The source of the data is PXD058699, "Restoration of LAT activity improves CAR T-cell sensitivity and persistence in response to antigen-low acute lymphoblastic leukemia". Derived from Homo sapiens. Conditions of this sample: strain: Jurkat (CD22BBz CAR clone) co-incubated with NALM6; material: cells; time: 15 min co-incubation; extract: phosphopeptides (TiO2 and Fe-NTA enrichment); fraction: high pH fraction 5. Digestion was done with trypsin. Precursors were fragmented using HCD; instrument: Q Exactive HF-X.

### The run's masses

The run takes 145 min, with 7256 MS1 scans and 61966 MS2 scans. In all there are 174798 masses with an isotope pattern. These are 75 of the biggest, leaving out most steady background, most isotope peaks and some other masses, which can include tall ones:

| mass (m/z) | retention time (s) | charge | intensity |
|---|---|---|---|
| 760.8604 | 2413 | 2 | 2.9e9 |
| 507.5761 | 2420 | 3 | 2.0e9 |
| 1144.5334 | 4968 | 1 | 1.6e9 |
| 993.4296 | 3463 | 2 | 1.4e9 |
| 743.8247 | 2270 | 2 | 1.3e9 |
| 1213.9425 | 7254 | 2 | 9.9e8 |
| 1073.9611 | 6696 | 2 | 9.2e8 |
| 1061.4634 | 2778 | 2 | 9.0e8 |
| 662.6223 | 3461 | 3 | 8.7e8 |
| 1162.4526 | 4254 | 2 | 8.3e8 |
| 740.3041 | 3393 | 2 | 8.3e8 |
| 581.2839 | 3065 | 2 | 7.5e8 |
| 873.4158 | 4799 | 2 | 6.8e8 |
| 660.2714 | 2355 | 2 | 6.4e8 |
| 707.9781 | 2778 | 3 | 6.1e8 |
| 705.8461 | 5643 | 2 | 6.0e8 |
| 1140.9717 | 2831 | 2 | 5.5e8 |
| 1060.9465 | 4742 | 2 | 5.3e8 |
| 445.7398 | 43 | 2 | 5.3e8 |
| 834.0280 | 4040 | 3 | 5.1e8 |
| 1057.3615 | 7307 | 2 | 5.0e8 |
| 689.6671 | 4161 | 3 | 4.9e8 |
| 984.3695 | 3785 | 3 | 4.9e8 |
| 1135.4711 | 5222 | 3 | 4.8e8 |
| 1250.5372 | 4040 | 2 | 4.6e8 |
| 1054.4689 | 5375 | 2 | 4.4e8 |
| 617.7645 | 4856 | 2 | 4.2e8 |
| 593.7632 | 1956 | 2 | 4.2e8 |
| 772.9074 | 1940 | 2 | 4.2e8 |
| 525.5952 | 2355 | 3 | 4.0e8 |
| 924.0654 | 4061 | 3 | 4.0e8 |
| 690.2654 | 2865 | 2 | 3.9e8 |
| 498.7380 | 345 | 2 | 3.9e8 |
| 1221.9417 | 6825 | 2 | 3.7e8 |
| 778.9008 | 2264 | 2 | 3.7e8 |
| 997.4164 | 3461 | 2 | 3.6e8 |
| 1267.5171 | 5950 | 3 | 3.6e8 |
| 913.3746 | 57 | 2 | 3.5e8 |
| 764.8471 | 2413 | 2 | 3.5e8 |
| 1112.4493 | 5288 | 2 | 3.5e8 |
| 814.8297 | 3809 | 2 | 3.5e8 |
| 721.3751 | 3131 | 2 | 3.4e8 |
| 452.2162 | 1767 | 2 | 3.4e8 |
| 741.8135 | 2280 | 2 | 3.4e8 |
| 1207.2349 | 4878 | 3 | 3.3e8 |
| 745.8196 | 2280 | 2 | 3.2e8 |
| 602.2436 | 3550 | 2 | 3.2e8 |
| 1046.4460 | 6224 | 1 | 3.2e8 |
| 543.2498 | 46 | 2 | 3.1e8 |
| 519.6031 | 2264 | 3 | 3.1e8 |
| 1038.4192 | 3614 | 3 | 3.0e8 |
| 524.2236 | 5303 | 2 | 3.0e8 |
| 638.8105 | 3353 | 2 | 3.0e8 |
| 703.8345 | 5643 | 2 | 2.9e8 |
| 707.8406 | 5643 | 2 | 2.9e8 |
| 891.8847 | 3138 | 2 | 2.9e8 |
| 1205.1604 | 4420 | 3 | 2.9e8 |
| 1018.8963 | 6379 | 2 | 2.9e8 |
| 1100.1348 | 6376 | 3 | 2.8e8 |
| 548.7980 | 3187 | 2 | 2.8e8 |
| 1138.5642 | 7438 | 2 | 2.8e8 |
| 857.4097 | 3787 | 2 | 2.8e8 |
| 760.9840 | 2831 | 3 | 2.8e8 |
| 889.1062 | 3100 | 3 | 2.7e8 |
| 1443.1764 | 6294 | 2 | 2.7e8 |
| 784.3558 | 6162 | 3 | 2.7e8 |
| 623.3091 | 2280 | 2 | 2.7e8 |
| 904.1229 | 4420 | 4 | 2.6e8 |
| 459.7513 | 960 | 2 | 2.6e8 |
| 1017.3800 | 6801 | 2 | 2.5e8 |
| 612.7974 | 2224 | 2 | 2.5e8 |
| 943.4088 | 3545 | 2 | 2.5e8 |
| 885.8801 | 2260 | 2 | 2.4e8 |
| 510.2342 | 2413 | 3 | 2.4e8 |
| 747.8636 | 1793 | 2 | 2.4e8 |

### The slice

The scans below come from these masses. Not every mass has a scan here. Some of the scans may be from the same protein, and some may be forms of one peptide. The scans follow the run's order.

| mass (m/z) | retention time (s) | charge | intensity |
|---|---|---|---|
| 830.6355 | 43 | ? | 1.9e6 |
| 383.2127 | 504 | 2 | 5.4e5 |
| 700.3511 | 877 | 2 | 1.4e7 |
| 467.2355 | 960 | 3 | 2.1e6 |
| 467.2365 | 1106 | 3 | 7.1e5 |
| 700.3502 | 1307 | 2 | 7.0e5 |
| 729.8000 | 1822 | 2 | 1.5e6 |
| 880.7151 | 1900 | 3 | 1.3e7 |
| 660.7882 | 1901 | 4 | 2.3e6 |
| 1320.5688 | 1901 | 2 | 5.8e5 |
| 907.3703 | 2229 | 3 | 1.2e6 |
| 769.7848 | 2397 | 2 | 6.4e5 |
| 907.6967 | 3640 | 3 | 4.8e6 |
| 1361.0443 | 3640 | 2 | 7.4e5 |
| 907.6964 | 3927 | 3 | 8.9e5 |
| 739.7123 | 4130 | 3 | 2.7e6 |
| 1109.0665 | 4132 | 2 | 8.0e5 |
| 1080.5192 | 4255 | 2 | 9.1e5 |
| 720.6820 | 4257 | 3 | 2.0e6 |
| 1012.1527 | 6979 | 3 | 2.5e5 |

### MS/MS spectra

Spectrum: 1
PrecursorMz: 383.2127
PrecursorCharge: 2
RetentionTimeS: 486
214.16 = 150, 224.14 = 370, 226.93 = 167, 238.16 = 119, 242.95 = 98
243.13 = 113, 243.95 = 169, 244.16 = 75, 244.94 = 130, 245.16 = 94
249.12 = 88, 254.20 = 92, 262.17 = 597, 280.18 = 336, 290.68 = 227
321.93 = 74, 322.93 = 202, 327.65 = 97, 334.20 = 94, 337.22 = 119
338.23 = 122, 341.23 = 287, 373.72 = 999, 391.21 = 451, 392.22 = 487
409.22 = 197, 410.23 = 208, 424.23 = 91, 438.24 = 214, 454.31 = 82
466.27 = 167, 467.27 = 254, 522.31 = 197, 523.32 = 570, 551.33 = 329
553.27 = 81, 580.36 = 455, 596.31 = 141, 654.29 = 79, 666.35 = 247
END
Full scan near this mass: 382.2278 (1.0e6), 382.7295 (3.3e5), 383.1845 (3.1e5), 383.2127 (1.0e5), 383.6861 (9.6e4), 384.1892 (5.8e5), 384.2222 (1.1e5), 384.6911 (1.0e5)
Putative peptide: VDIAEGR(+6.02)
P(correct): 80%
Protein: Eukaryotic translation initiation factor 4H (EIF4H, Q15056), if the peptide is right
Peak assignments: 238.16 y2, 438.24 y4, 551.33 y5, 666.35 y6

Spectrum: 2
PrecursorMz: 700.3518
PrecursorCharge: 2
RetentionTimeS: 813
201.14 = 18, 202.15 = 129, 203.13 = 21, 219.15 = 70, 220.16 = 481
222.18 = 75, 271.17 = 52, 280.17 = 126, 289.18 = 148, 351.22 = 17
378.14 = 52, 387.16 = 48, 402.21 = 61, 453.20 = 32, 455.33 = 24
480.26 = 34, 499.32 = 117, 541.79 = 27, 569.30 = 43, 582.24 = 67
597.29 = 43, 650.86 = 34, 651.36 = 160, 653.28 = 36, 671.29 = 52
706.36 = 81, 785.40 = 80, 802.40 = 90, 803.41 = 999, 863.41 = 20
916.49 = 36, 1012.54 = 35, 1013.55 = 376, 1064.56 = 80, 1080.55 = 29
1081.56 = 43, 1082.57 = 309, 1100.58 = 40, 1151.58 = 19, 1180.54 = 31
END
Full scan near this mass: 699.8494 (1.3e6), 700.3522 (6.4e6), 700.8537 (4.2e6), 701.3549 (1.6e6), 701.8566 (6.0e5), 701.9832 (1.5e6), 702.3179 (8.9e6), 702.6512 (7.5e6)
Putative peptide: SK(+4.03)S(+79.97)PLPPEEEAK(+4.03)
P(correct): 98%
Protein: Heterogeneous nuclear ribonucleoprotein U-like protein 2 (HNRNPUL2, Q1KMD3)
Peak assignments: 202.15 b2-H2O, 203.13 b2-NH3, 220.16 b2, 222.18 y2, 289.18 b3-H3PO4, 351.22 y3, 378.14 S(+79.97)PL internal, 387.16 b3, 402.21 y7^2, 453.20 PPEE internal, 480.26 y4, 499.32 b5-H3PO4, 541.79 y10-H3PO4^2, 569.30 a5, 582.24 PPEEE internal, 597.29 b5, 651.36 precursor-H3PO4^2, 653.28 PPEEEA internal, 706.36 y6, 785.40 y7-H2O, 803.41 y7, 916.49 y8, 1013.55 y9, 1080.55 b10-H3PO4, 1082.57 y10-H3PO4, 1151.58 b11-H3PO4, 1180.54 y10

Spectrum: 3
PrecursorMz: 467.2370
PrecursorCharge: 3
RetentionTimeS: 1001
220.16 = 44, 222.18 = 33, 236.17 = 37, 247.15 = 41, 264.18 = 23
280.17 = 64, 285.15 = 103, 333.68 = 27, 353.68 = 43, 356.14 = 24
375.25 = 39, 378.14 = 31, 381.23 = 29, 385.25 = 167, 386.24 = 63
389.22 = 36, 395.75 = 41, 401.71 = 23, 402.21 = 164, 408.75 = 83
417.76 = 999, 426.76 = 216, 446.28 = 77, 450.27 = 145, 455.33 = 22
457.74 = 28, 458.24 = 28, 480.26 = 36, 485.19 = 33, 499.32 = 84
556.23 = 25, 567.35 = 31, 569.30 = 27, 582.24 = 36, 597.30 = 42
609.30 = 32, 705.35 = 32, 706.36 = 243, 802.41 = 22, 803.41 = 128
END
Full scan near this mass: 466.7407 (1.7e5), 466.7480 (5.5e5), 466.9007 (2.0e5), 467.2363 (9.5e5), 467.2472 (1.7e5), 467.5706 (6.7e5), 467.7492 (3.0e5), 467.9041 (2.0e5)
Same neutral mass as scan 2, in a different charge state, but 3 min later. The peaks in common include scan 2's b2, b5, y2, y4, y6, y7 and y7^2.
Putative peptide: SK(+4.03)S(+79.97)PLPPEEEAK(+4.03)
P(correct): 98%
Protein: Heterogeneous nuclear ribonucleoprotein U-like protein 2 (HNRNPUL2, Q1KMD3)
Peak assignments: 220.16 b2, 222.18 y2, 353.68 y6^2, 356.14 PEE internal, 378.14 S(+79.97)PL internal, 386.24 b4-H3PO4, 402.21 y7^2, 480.26 y4, 485.19 PEEE internal, 499.32 b5-H3PO4, 556.23 PEEEA internal, 569.30 a5, 582.24 PPEEE internal, 597.30 b5, 609.30 y5, 706.36 y6, 803.41 y7

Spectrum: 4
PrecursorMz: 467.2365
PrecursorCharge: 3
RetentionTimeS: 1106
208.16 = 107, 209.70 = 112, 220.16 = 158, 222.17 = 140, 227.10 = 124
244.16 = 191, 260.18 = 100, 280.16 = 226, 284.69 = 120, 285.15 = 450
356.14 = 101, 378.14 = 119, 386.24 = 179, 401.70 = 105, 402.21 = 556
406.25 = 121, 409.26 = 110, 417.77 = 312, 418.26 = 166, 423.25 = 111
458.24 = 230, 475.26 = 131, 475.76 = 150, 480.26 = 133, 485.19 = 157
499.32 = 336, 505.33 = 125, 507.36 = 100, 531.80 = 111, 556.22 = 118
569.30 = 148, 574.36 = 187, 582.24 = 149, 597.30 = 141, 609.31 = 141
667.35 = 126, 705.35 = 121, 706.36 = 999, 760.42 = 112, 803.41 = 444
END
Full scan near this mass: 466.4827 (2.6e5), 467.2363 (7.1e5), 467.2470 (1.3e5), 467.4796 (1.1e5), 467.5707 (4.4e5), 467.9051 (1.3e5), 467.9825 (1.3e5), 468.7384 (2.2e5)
Same neutral mass as scan 2, at another charge, but 5 min later. Shared peaks include scan 2's b2, b5, y2, y4, y6, y7 and y7^2.
Putative peptide: SK(+4.03)S(+79.97)PLPPEEEAK(+4.03)
P(correct): 95%
Protein: Heterogeneous nuclear ribonucleoprotein U-like protein 2 (HNRNPUL2, Q1KMD3)
Peak assignments: 220.16 b2, 222.17 y2, 227.10 PE internal, 356.14 PEE internal, 378.14 S(+79.97)PL internal, 386.24 b4-H3PO4, 402.21 y7^2, 480.26 y4, 485.19 PEEE internal, 499.32 b5-H3PO4, 556.22 PEEEA internal, 569.30 a5, 582.24 PPEEE internal, 597.30 b5, 609.31 y5, 706.36 y6, 803.41 y7

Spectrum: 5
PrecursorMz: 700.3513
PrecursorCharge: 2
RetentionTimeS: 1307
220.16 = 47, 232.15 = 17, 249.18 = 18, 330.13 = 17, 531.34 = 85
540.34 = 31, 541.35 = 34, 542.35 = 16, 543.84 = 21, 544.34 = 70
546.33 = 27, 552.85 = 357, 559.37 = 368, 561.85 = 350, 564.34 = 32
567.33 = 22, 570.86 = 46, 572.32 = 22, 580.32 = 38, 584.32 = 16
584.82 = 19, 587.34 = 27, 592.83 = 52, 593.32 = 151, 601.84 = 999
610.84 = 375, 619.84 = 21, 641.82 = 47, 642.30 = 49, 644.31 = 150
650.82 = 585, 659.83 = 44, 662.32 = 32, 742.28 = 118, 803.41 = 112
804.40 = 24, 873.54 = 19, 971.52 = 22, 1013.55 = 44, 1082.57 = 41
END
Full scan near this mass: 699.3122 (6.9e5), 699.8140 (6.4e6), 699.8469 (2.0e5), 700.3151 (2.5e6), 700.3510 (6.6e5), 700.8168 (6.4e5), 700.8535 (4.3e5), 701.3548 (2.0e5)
Putative peptide: SK(+4.03)S(+79.97)PLPPEEEAK(+4.03)
P(correct): 30%
Protein: Heterogeneous nuclear ribonucleoprotein U-like protein 2 (HNRNPUL2, Q1KMD3), if the peptide is right
Peak assignments: 220.16 b2, 803.41 y7, 1013.55 y9, 1082.57 y10-H3PO4

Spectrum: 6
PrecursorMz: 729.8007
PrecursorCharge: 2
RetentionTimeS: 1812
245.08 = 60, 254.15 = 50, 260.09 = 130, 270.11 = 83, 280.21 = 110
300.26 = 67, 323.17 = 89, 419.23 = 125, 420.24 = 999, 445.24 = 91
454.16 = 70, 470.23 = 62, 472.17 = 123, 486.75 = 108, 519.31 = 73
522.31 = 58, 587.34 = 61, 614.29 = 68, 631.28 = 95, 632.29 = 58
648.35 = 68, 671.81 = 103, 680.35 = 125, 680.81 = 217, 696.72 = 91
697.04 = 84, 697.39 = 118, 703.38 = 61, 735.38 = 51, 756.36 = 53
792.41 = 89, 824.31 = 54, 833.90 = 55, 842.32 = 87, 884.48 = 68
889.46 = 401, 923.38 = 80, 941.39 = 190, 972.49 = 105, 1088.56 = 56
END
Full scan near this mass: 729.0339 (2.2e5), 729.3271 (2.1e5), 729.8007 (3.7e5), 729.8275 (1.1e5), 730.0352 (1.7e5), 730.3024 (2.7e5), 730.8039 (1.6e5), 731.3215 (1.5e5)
Putative peptide: SGDET(+79.97)PGSEVPGDK(+4.03)
P(correct): 99%
Protein: Heterogeneous nuclear ribonucleoprotein U-like protein 2 (HNRNPUL2, Q1KMD3)
Peak assignments: 245.08 DE internal, 254.15 VPG internal, 260.09 b3, 270.11 PGD internal, 420.24 y4, 445.24 y9^2, 470.23 PGSEV internal, 472.17 b5-H3PO4, 486.75 y10-H3PO4^2, 519.31 y5, 648.35 y6, 680.81 precursor-H3PO4^2, 735.38 y7, 792.41 y8, 842.32 b9-H3PO4, 889.46 y9, 941.39 b10-H3PO4, 972.49 y10-H3PO4

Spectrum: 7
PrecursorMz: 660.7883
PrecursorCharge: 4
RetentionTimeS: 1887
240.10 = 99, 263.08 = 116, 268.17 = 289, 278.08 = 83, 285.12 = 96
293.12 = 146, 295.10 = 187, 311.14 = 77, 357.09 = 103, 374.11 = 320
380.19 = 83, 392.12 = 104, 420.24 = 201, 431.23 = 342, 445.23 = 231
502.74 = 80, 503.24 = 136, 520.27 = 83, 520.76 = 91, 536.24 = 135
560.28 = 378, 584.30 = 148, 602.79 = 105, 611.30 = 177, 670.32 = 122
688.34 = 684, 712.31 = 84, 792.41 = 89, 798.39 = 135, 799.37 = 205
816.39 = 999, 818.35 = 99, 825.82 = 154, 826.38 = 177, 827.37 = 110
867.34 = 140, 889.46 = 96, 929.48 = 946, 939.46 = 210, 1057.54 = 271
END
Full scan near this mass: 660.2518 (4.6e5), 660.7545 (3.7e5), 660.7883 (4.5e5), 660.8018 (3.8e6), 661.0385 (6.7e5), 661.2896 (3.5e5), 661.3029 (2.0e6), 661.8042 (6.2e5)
Compared with scan 6, the neutral mass is about 1181.54 Da heavier. Recurring here: that scan's y4, y8, y9 and y9^2.
Putative peptide: R(+6.02)EEDEPEER(+6.02)S(+79.97)GDETPGSEVPGDK(+4.03)
P(correct): 90%
Protein: Heterogeneous nuclear ribonucleoprotein U-like protein 2 (HNRNPUL2, Q1KMD3)
Peak assignments: 420.24 y4, 445.23 y9^2, 536.24 b4, 560.28 y11^2, 712.31 b12-H3PO4^2, 792.41 y8, 825.82 b13^2, 867.34 b14-H2O^2, 889.46 y9

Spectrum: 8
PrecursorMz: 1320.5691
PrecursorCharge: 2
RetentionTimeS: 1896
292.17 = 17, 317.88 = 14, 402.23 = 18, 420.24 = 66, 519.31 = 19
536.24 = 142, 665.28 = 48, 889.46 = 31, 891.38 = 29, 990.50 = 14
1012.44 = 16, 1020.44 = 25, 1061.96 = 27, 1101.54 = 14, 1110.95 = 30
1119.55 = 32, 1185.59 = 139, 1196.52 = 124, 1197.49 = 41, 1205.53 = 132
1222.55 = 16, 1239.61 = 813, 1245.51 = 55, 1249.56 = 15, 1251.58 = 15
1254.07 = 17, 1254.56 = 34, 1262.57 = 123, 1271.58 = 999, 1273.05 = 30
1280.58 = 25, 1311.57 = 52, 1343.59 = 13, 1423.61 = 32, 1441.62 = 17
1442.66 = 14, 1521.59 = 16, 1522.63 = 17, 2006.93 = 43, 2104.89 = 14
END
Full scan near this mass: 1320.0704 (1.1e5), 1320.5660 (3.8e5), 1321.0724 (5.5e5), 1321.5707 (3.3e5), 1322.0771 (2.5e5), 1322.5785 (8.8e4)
Same neutral mass as scan 7, in a different charge state and at about the same time. Shared peaks include that scan's b4, y4 and y9.
Putative peptide: R(+6.02)EEDEPEER(+6.02)S(+79.97)GDETPGSEVPGDK(+4.03)
P(correct): 99%
Protein: Heterogeneous nuclear ribonucleoprotein U-like protein 2 (HNRNPUL2, Q1KMD3)
Peak assignments: 292.17 b2, 402.23 y4-H2O, 420.24 y4, 519.31 y5, 536.24 b4, 665.28 b5, 889.46 y9, 891.38 b7, 990.50 y10, 1061.96 b19-H3PO4^2, 1101.54 y11-H2O, 1110.95 b19^2, 1119.55 y11, 1196.52 b22-H3PO4^2, 1245.51 b22^2, 1271.58 precursor-H3PO4^2, 1311.57 precursor-H2O^2, 1423.61 b12-H3PO4, 1521.59 b12, 2006.93 y19-H3PO4, 2104.89 y19

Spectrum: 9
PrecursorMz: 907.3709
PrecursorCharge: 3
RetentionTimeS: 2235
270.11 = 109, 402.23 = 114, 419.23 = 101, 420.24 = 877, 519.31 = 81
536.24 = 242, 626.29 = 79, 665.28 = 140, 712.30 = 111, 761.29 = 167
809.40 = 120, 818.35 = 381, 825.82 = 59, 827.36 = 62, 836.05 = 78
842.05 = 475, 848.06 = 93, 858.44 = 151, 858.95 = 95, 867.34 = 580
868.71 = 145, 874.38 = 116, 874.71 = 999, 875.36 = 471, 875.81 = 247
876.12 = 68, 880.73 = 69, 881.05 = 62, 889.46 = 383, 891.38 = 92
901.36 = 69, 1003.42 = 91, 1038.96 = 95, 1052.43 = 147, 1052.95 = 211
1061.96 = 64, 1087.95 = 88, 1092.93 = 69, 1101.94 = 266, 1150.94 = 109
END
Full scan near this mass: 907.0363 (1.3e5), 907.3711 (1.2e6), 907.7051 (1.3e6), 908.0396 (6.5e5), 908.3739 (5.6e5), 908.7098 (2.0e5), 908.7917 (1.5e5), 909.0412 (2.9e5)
Relative to scan 7, this peptide measures about 79.97 Da heavier. Shared peaks include that scan's b4, b13^2, y4 and y9.
Putative peptide: R(+6.02)EEDEPEER(+6.02)S(+79.97)GDET(+79.97)PGSEVPGDK(+4.03)
P(correct): 90%
Protein: Heterogeneous nuclear ribonucleoprotein U-like protein 2 (HNRNPUL2, Q1KMD3)
Peak assignments: 270.11 PGD internal, 402.23 y4-H2O, 420.24 y4, 519.31 y5, 536.24 b4, 626.29 b10-H3PO4^2, 665.28 b5, 712.30 b12-H3PO4^2, 761.29 b12^2, 825.82 b13^2, 867.34 b14-H3PO4^2, 874.71 precursor-H3PO4^3, 889.46 y9, 891.38 b7, 901.36 precursor-H2O^3, 1092.93 y19^2, 1101.94 b19-H3PO4^2, 1150.94 b19^2

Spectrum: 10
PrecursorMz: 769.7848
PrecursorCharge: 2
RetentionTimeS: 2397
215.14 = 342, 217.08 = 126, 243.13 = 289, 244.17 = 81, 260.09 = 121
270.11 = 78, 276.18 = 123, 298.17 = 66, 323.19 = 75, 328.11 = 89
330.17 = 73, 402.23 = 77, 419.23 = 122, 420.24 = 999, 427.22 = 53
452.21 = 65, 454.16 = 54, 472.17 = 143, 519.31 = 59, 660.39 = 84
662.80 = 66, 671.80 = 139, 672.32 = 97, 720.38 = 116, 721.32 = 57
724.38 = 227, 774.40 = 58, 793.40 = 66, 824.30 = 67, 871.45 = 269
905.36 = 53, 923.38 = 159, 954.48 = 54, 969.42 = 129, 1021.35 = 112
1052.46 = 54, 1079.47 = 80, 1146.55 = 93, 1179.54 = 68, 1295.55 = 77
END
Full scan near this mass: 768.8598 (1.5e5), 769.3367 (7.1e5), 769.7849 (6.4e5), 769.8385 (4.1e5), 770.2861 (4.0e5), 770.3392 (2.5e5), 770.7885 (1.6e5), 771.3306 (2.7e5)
Relative to scan 6, the neutral mass is about 79.97 Da heavier. Shared peaks include that scan's b3, y4 and y5. Moved by the same mass: scan 6's y9 to 969.42.
Putative peptide: SGDET(+79.97)PGS(+79.97)EVPGDK(+4.03)
P(correct): 98%
Protein: Heterogeneous nuclear ribonucleoprotein U-like protein 2 (HNRNPUL2, Q1KMD3)
Peak assignments: 260.09 b3, 270.11 PGD internal, 323.19 y3, 402.23 y4-H2O, 420.24 y4, 472.17 b5-H3PO4, 519.31 y5, 774.40 y8-H3PO4, 871.45 y9-H3PO4, 969.42 y9, 1021.35 b10-H3PO4, 1052.46 y10-H3PO4

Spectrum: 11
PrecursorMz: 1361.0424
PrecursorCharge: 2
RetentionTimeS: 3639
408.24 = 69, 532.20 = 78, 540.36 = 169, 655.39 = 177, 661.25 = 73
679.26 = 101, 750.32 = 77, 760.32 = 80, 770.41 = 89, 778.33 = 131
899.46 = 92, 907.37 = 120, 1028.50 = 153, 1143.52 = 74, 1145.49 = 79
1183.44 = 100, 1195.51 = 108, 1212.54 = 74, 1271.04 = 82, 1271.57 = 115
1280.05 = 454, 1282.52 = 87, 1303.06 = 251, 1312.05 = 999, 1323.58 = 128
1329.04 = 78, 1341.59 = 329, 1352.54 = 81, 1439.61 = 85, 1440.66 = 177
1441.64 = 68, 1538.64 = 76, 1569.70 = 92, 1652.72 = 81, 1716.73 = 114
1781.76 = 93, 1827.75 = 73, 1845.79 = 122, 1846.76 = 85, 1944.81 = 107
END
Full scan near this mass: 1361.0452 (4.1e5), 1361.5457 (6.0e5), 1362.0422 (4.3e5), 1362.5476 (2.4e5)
Putative peptide: FGESEEVEM(+15.99)EVES(+79.97)DEEDDK(+4.03)QEK(+4.03)
P(correct): 99%
Protein: Splicing factor 3A subunit 1 (SF3A1, Q15459)
Peak assignments: 408.24 y3, 532.20 b5-H2O, 540.36 y4, 655.39 y5, 661.25 b6-H2O, 679.26 b6, 760.32 b7-H2O, 770.41 y6, 778.33 b7, 899.46 y7, 907.37 b8, 1028.50 y8, 1143.52 y9, 1145.49 y19-H3PO4^2, 1183.44 b10, 1212.54 y10-H3PO4, 1282.52 b11, 1312.05 precursor-H3PO4^2, 1329.04 precursor-CH4SO^2, 1341.59 y11-H3PO4, 1352.54 precursor-NH3^2, 1440.66 y12-H3PO4, 1538.64 y12, 1569.70 y13-H3PO4, 1716.73 y14-H3PO4, 1845.79 y15-H3PO4

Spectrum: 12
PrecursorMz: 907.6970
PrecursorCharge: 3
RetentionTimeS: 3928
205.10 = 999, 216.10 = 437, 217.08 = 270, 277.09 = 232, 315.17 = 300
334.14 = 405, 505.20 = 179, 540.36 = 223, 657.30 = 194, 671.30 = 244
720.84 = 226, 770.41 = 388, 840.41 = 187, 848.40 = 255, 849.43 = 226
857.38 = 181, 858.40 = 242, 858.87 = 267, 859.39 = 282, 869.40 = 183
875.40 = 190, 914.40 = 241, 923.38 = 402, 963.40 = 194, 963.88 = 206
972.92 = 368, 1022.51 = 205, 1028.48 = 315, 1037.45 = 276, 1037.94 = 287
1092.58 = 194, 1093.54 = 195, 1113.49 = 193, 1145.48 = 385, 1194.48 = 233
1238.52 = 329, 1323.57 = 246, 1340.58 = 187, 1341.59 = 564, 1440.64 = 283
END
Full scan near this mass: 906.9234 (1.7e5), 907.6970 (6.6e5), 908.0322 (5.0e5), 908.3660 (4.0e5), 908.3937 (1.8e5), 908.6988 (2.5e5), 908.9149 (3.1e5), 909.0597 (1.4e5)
Same neutral mass as scan 11, at another charge, but 5 min later. The peaks in common include that scan's y4, y6 and y8.
Putative peptide: FGESEEVEM(+15.99)EVES(+79.97)DEEDDK(+4.03)QEK(+4.03)
P(correct): 99%
Protein: Splicing factor 3A subunit 1 (SF3A1, Q15459)
Peak assignments: 205.10 b2, 217.08 ES internal, 277.09 EM(+15.99) internal, 334.14 b3, 505.20 EVEM(+15.99) internal, 540.36 y4, 671.30 y11-H3PO4^2, 720.84 y12-H3PO4^2, 770.41 y6, 858.87 y14-H3PO4^2, 923.38 y15-H3PO4^2, 963.88 y15-NH3^2, 972.92 y16-H3PO4^2, 1028.48 y8, 1037.45 y17-H3PO4^2, 1145.48 y19-H3PO4^2, 1194.48 y19^2, 1238.52 y21-H3PO4^2, 1341.59 y11-H3PO4, 1440.64 y12-H3PO4

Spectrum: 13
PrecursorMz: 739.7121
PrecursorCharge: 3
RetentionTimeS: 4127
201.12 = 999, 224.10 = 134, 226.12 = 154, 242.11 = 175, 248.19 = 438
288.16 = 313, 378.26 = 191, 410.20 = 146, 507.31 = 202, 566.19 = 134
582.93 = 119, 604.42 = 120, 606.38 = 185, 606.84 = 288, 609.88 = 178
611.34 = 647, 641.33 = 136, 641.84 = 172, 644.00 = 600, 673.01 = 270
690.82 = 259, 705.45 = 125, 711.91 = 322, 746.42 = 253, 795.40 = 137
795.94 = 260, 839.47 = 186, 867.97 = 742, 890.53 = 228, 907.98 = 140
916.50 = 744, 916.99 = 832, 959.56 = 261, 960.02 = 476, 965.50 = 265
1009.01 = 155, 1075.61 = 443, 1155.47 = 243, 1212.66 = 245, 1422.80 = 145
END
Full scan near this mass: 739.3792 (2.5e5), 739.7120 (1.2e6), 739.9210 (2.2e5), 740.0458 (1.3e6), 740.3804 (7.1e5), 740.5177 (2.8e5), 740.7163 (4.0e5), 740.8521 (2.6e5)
Putative peptide: TVSPGSVS(+79.97)PIHGQGQVVENLK(+4.03)
P(correct): 99%
Protein: Intersectin-2 (ITSN2, Q9NZM3)
Peak assignments: 201.12 b2, 224.10 SPG-H2O internal, 242.11 SPG internal, 288.16 b3, 378.26 y3, 507.31 y4, 606.38 y5, 606.84 y11^2, 644.00 y18^3, 673.01 y19^3, 705.45 y6, 711.91 y13^2, 746.42 y14-H3PO4^2, 795.40 y14^2, 795.94 y15-H3PO4^2, 839.47 y16-H3PO4^2, 867.97 y17-H3PO4^2, 890.53 y8, 916.50 y18-H3PO4^2, 960.02 y19-H3PO4^2, 965.50 y18^2, 1009.01 y19^2, 1075.61 y10, 1212.66 y11, 1422.80 y13

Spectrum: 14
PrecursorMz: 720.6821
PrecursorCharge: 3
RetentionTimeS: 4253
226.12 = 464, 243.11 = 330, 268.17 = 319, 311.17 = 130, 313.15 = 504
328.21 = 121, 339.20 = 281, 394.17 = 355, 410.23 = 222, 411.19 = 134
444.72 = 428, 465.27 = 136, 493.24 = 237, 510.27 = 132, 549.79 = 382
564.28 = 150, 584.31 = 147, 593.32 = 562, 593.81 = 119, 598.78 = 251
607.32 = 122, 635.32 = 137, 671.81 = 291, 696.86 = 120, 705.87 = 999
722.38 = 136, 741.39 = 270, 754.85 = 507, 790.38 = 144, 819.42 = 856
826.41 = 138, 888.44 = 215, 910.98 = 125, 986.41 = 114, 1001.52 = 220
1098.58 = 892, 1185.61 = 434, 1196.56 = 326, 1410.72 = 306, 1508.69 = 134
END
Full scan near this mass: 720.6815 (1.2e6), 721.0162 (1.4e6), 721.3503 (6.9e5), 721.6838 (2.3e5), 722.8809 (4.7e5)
Putative peptide: AGNPAVAAPQSPLS(+79.97)PEGAHFR(+6.02)
P(correct): 99%
Protein: Isoform 2 of Retinol-binding protein 1 (RBP1, P09455-2) (or a close relative)
Peak assignments: 226.12 PQ internal, 243.11 b3, 268.17 PAV internal, 313.15 PQS internal, 328.21 y2, 339.20 PAVA internal, 394.17 b5-NH3, 411.19 b5, 444.72 y8-H3PO4^2, 465.27 y3, 493.24 b6-NH3, 510.27 b6, 549.79 y10-H3PO4^2, 564.28 b7-NH3, 593.32 y5, 598.78 y10^2, 635.32 b8-NH3, 705.87 y13-H3PO4^2, 722.38 y6, 741.39 y14-H3PO4^2, 754.85 y13^2, 790.38 y14^2, 819.42 y7, 888.44 y8-H3PO4, 986.41 y8, 1001.52 y9-H3PO4, 1098.58 y10-H3PO4, 1185.61 y11-H3PO4, 1196.56 y10, 1410.72 y13-H3PO4, 1508.69 y13

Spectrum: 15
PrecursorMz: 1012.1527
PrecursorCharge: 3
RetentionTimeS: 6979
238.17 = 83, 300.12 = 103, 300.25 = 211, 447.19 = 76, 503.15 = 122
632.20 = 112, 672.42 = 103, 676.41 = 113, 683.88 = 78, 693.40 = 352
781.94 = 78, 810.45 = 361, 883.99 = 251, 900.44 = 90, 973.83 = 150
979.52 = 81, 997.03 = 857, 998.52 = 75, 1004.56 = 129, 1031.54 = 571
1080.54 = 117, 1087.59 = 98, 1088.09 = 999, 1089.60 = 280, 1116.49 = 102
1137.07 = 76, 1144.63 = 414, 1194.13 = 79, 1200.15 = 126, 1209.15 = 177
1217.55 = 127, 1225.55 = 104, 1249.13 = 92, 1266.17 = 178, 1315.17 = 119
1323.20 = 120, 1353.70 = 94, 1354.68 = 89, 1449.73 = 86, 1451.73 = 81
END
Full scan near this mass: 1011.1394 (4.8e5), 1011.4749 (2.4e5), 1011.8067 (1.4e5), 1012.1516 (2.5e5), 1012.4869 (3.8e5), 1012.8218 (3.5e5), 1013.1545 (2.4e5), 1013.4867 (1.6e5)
Putative peptide: GSM(+15.99)NNELLS(+79.97)PEFGPVR(+6.02)DPLADGVEGLGR(+6.02)
P(correct): 90%
Protein: Membrane-associated phosphatidylinositol transfer protein 1 (PITPNM1, O00562)
Peak assignments: 503.15 b5-NH3, 632.20 b6-NH3, 683.88 y13^2, 693.40 y7, 781.94 y15^2, 810.45 y16^2, 883.99 y17^2, 997.03 y19^2, 1031.54 y20-H3PO4^2, 1080.54 y20^2, 1088.09 y21-H3PO4^2, 1089.60 y11, 1137.07 y21^2, 1144.63 y22-H3PO4^2, 1209.15 y23-H3PO4^2, 1249.13 y23-H2O^2, 1266.17 y24-H3PO4^2, 1315.17 y24^2, 1323.20 y25-H3PO4^2

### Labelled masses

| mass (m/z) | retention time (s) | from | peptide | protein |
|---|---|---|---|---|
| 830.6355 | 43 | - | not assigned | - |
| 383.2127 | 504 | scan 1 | VDIAEGR(+6.02) (uncertain) | EIF4H, if the peptide is right |
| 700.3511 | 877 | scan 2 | SK(+4.03)S(+79.97)PLPPEEEAK(+4.03) | HNRNPUL2 |
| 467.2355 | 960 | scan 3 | SK(+4.03)S(+79.97)PLPPEEEAK(+4.03) | HNRNPUL2 |
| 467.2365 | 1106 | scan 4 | SK(+4.03)S(+79.97)PLPPEEEAK(+4.03) | HNRNPUL2 |
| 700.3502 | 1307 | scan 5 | SK(+4.03)S(+79.97)PLPPEEEAK(+4.03) (only a guess) | HNRNPUL2, if the peptide is right |
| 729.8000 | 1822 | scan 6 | SGDET(+79.97)PGSEVPGDK(+4.03) | HNRNPUL2 |
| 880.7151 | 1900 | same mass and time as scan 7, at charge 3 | R(+6.02)EEDEPEER(+6.02)S(+79.97)GDETPGSEVPGDK(+4.03) | HNRNPUL2 |
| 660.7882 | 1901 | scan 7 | R(+6.02)EEDEPEER(+6.02)S(+79.97)GDETPGSEVPGDK(+4.03) | HNRNPUL2 |
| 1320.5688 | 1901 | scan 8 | R(+6.02)EEDEPEER(+6.02)S(+79.97)GDETPGSEVPGDK(+4.03) | HNRNPUL2 |
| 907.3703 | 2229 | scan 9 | R(+6.02)EEDEPEER(+6.02)S(+79.97)GDET(+79.97)PGSEVPGDK(+4.03) | HNRNPUL2 |
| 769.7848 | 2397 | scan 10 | SGDET(+79.97)PGS(+79.97)EVPGDK(+4.03) | HNRNPUL2 |
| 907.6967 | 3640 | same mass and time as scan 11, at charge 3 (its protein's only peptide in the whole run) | FGESEEVEM(+15.99)EVES(+79.97)DEEDDK(+4.03)QEK(+4.03) | SF3A1 (rests on one peptide) |
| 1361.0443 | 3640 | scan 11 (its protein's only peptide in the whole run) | FGESEEVEM(+15.99)EVES(+79.97)DEEDDK(+4.03)QEK(+4.03) | SF3A1 (rests on one peptide) |
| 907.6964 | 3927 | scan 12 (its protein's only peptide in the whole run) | FGESEEVEM(+15.99)EVES(+79.97)DEEDDK(+4.03)QEK(+4.03) | SF3A1 (rests on one peptide) |
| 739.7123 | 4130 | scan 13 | TVSPGSVS(+79.97)PIHGQGQVVENLK(+4.03) | ITSN2 |
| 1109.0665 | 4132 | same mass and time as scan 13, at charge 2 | TVSPGSVS(+79.97)PIHGQGQVVENLK(+4.03) | ITSN2 |
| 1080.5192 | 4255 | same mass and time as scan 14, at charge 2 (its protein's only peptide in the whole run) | AGNPAVAAPQSPLS(+79.97)PEGAHFR(+6.02) | RBP1 (or a close relative) (rests on one peptide) |
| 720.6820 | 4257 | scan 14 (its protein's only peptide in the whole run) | AGNPAVAAPQSPLS(+79.97)PEGAHFR(+6.02) | RBP1 (or a close relative) (rests on one peptide) |
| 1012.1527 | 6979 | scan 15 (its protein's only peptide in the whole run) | GSM(+15.99)NNELLS(+79.97)PEFGPVR(+6.02)DPLADGVEGLGR(+6.02) | PITPNM1 (rests on one peptide) |

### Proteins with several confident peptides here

- Scans 2, 3, 4, 6, 7, 8, 9 and 10: 3 peptides of Heterogeneous nuclear ribonucleoprotein U-like protein 2 (HNRNPUL2, Q1KMD3). These scans cover residues 152-174 and 226-237 of its 747 residues. Scan 5 may belong here too.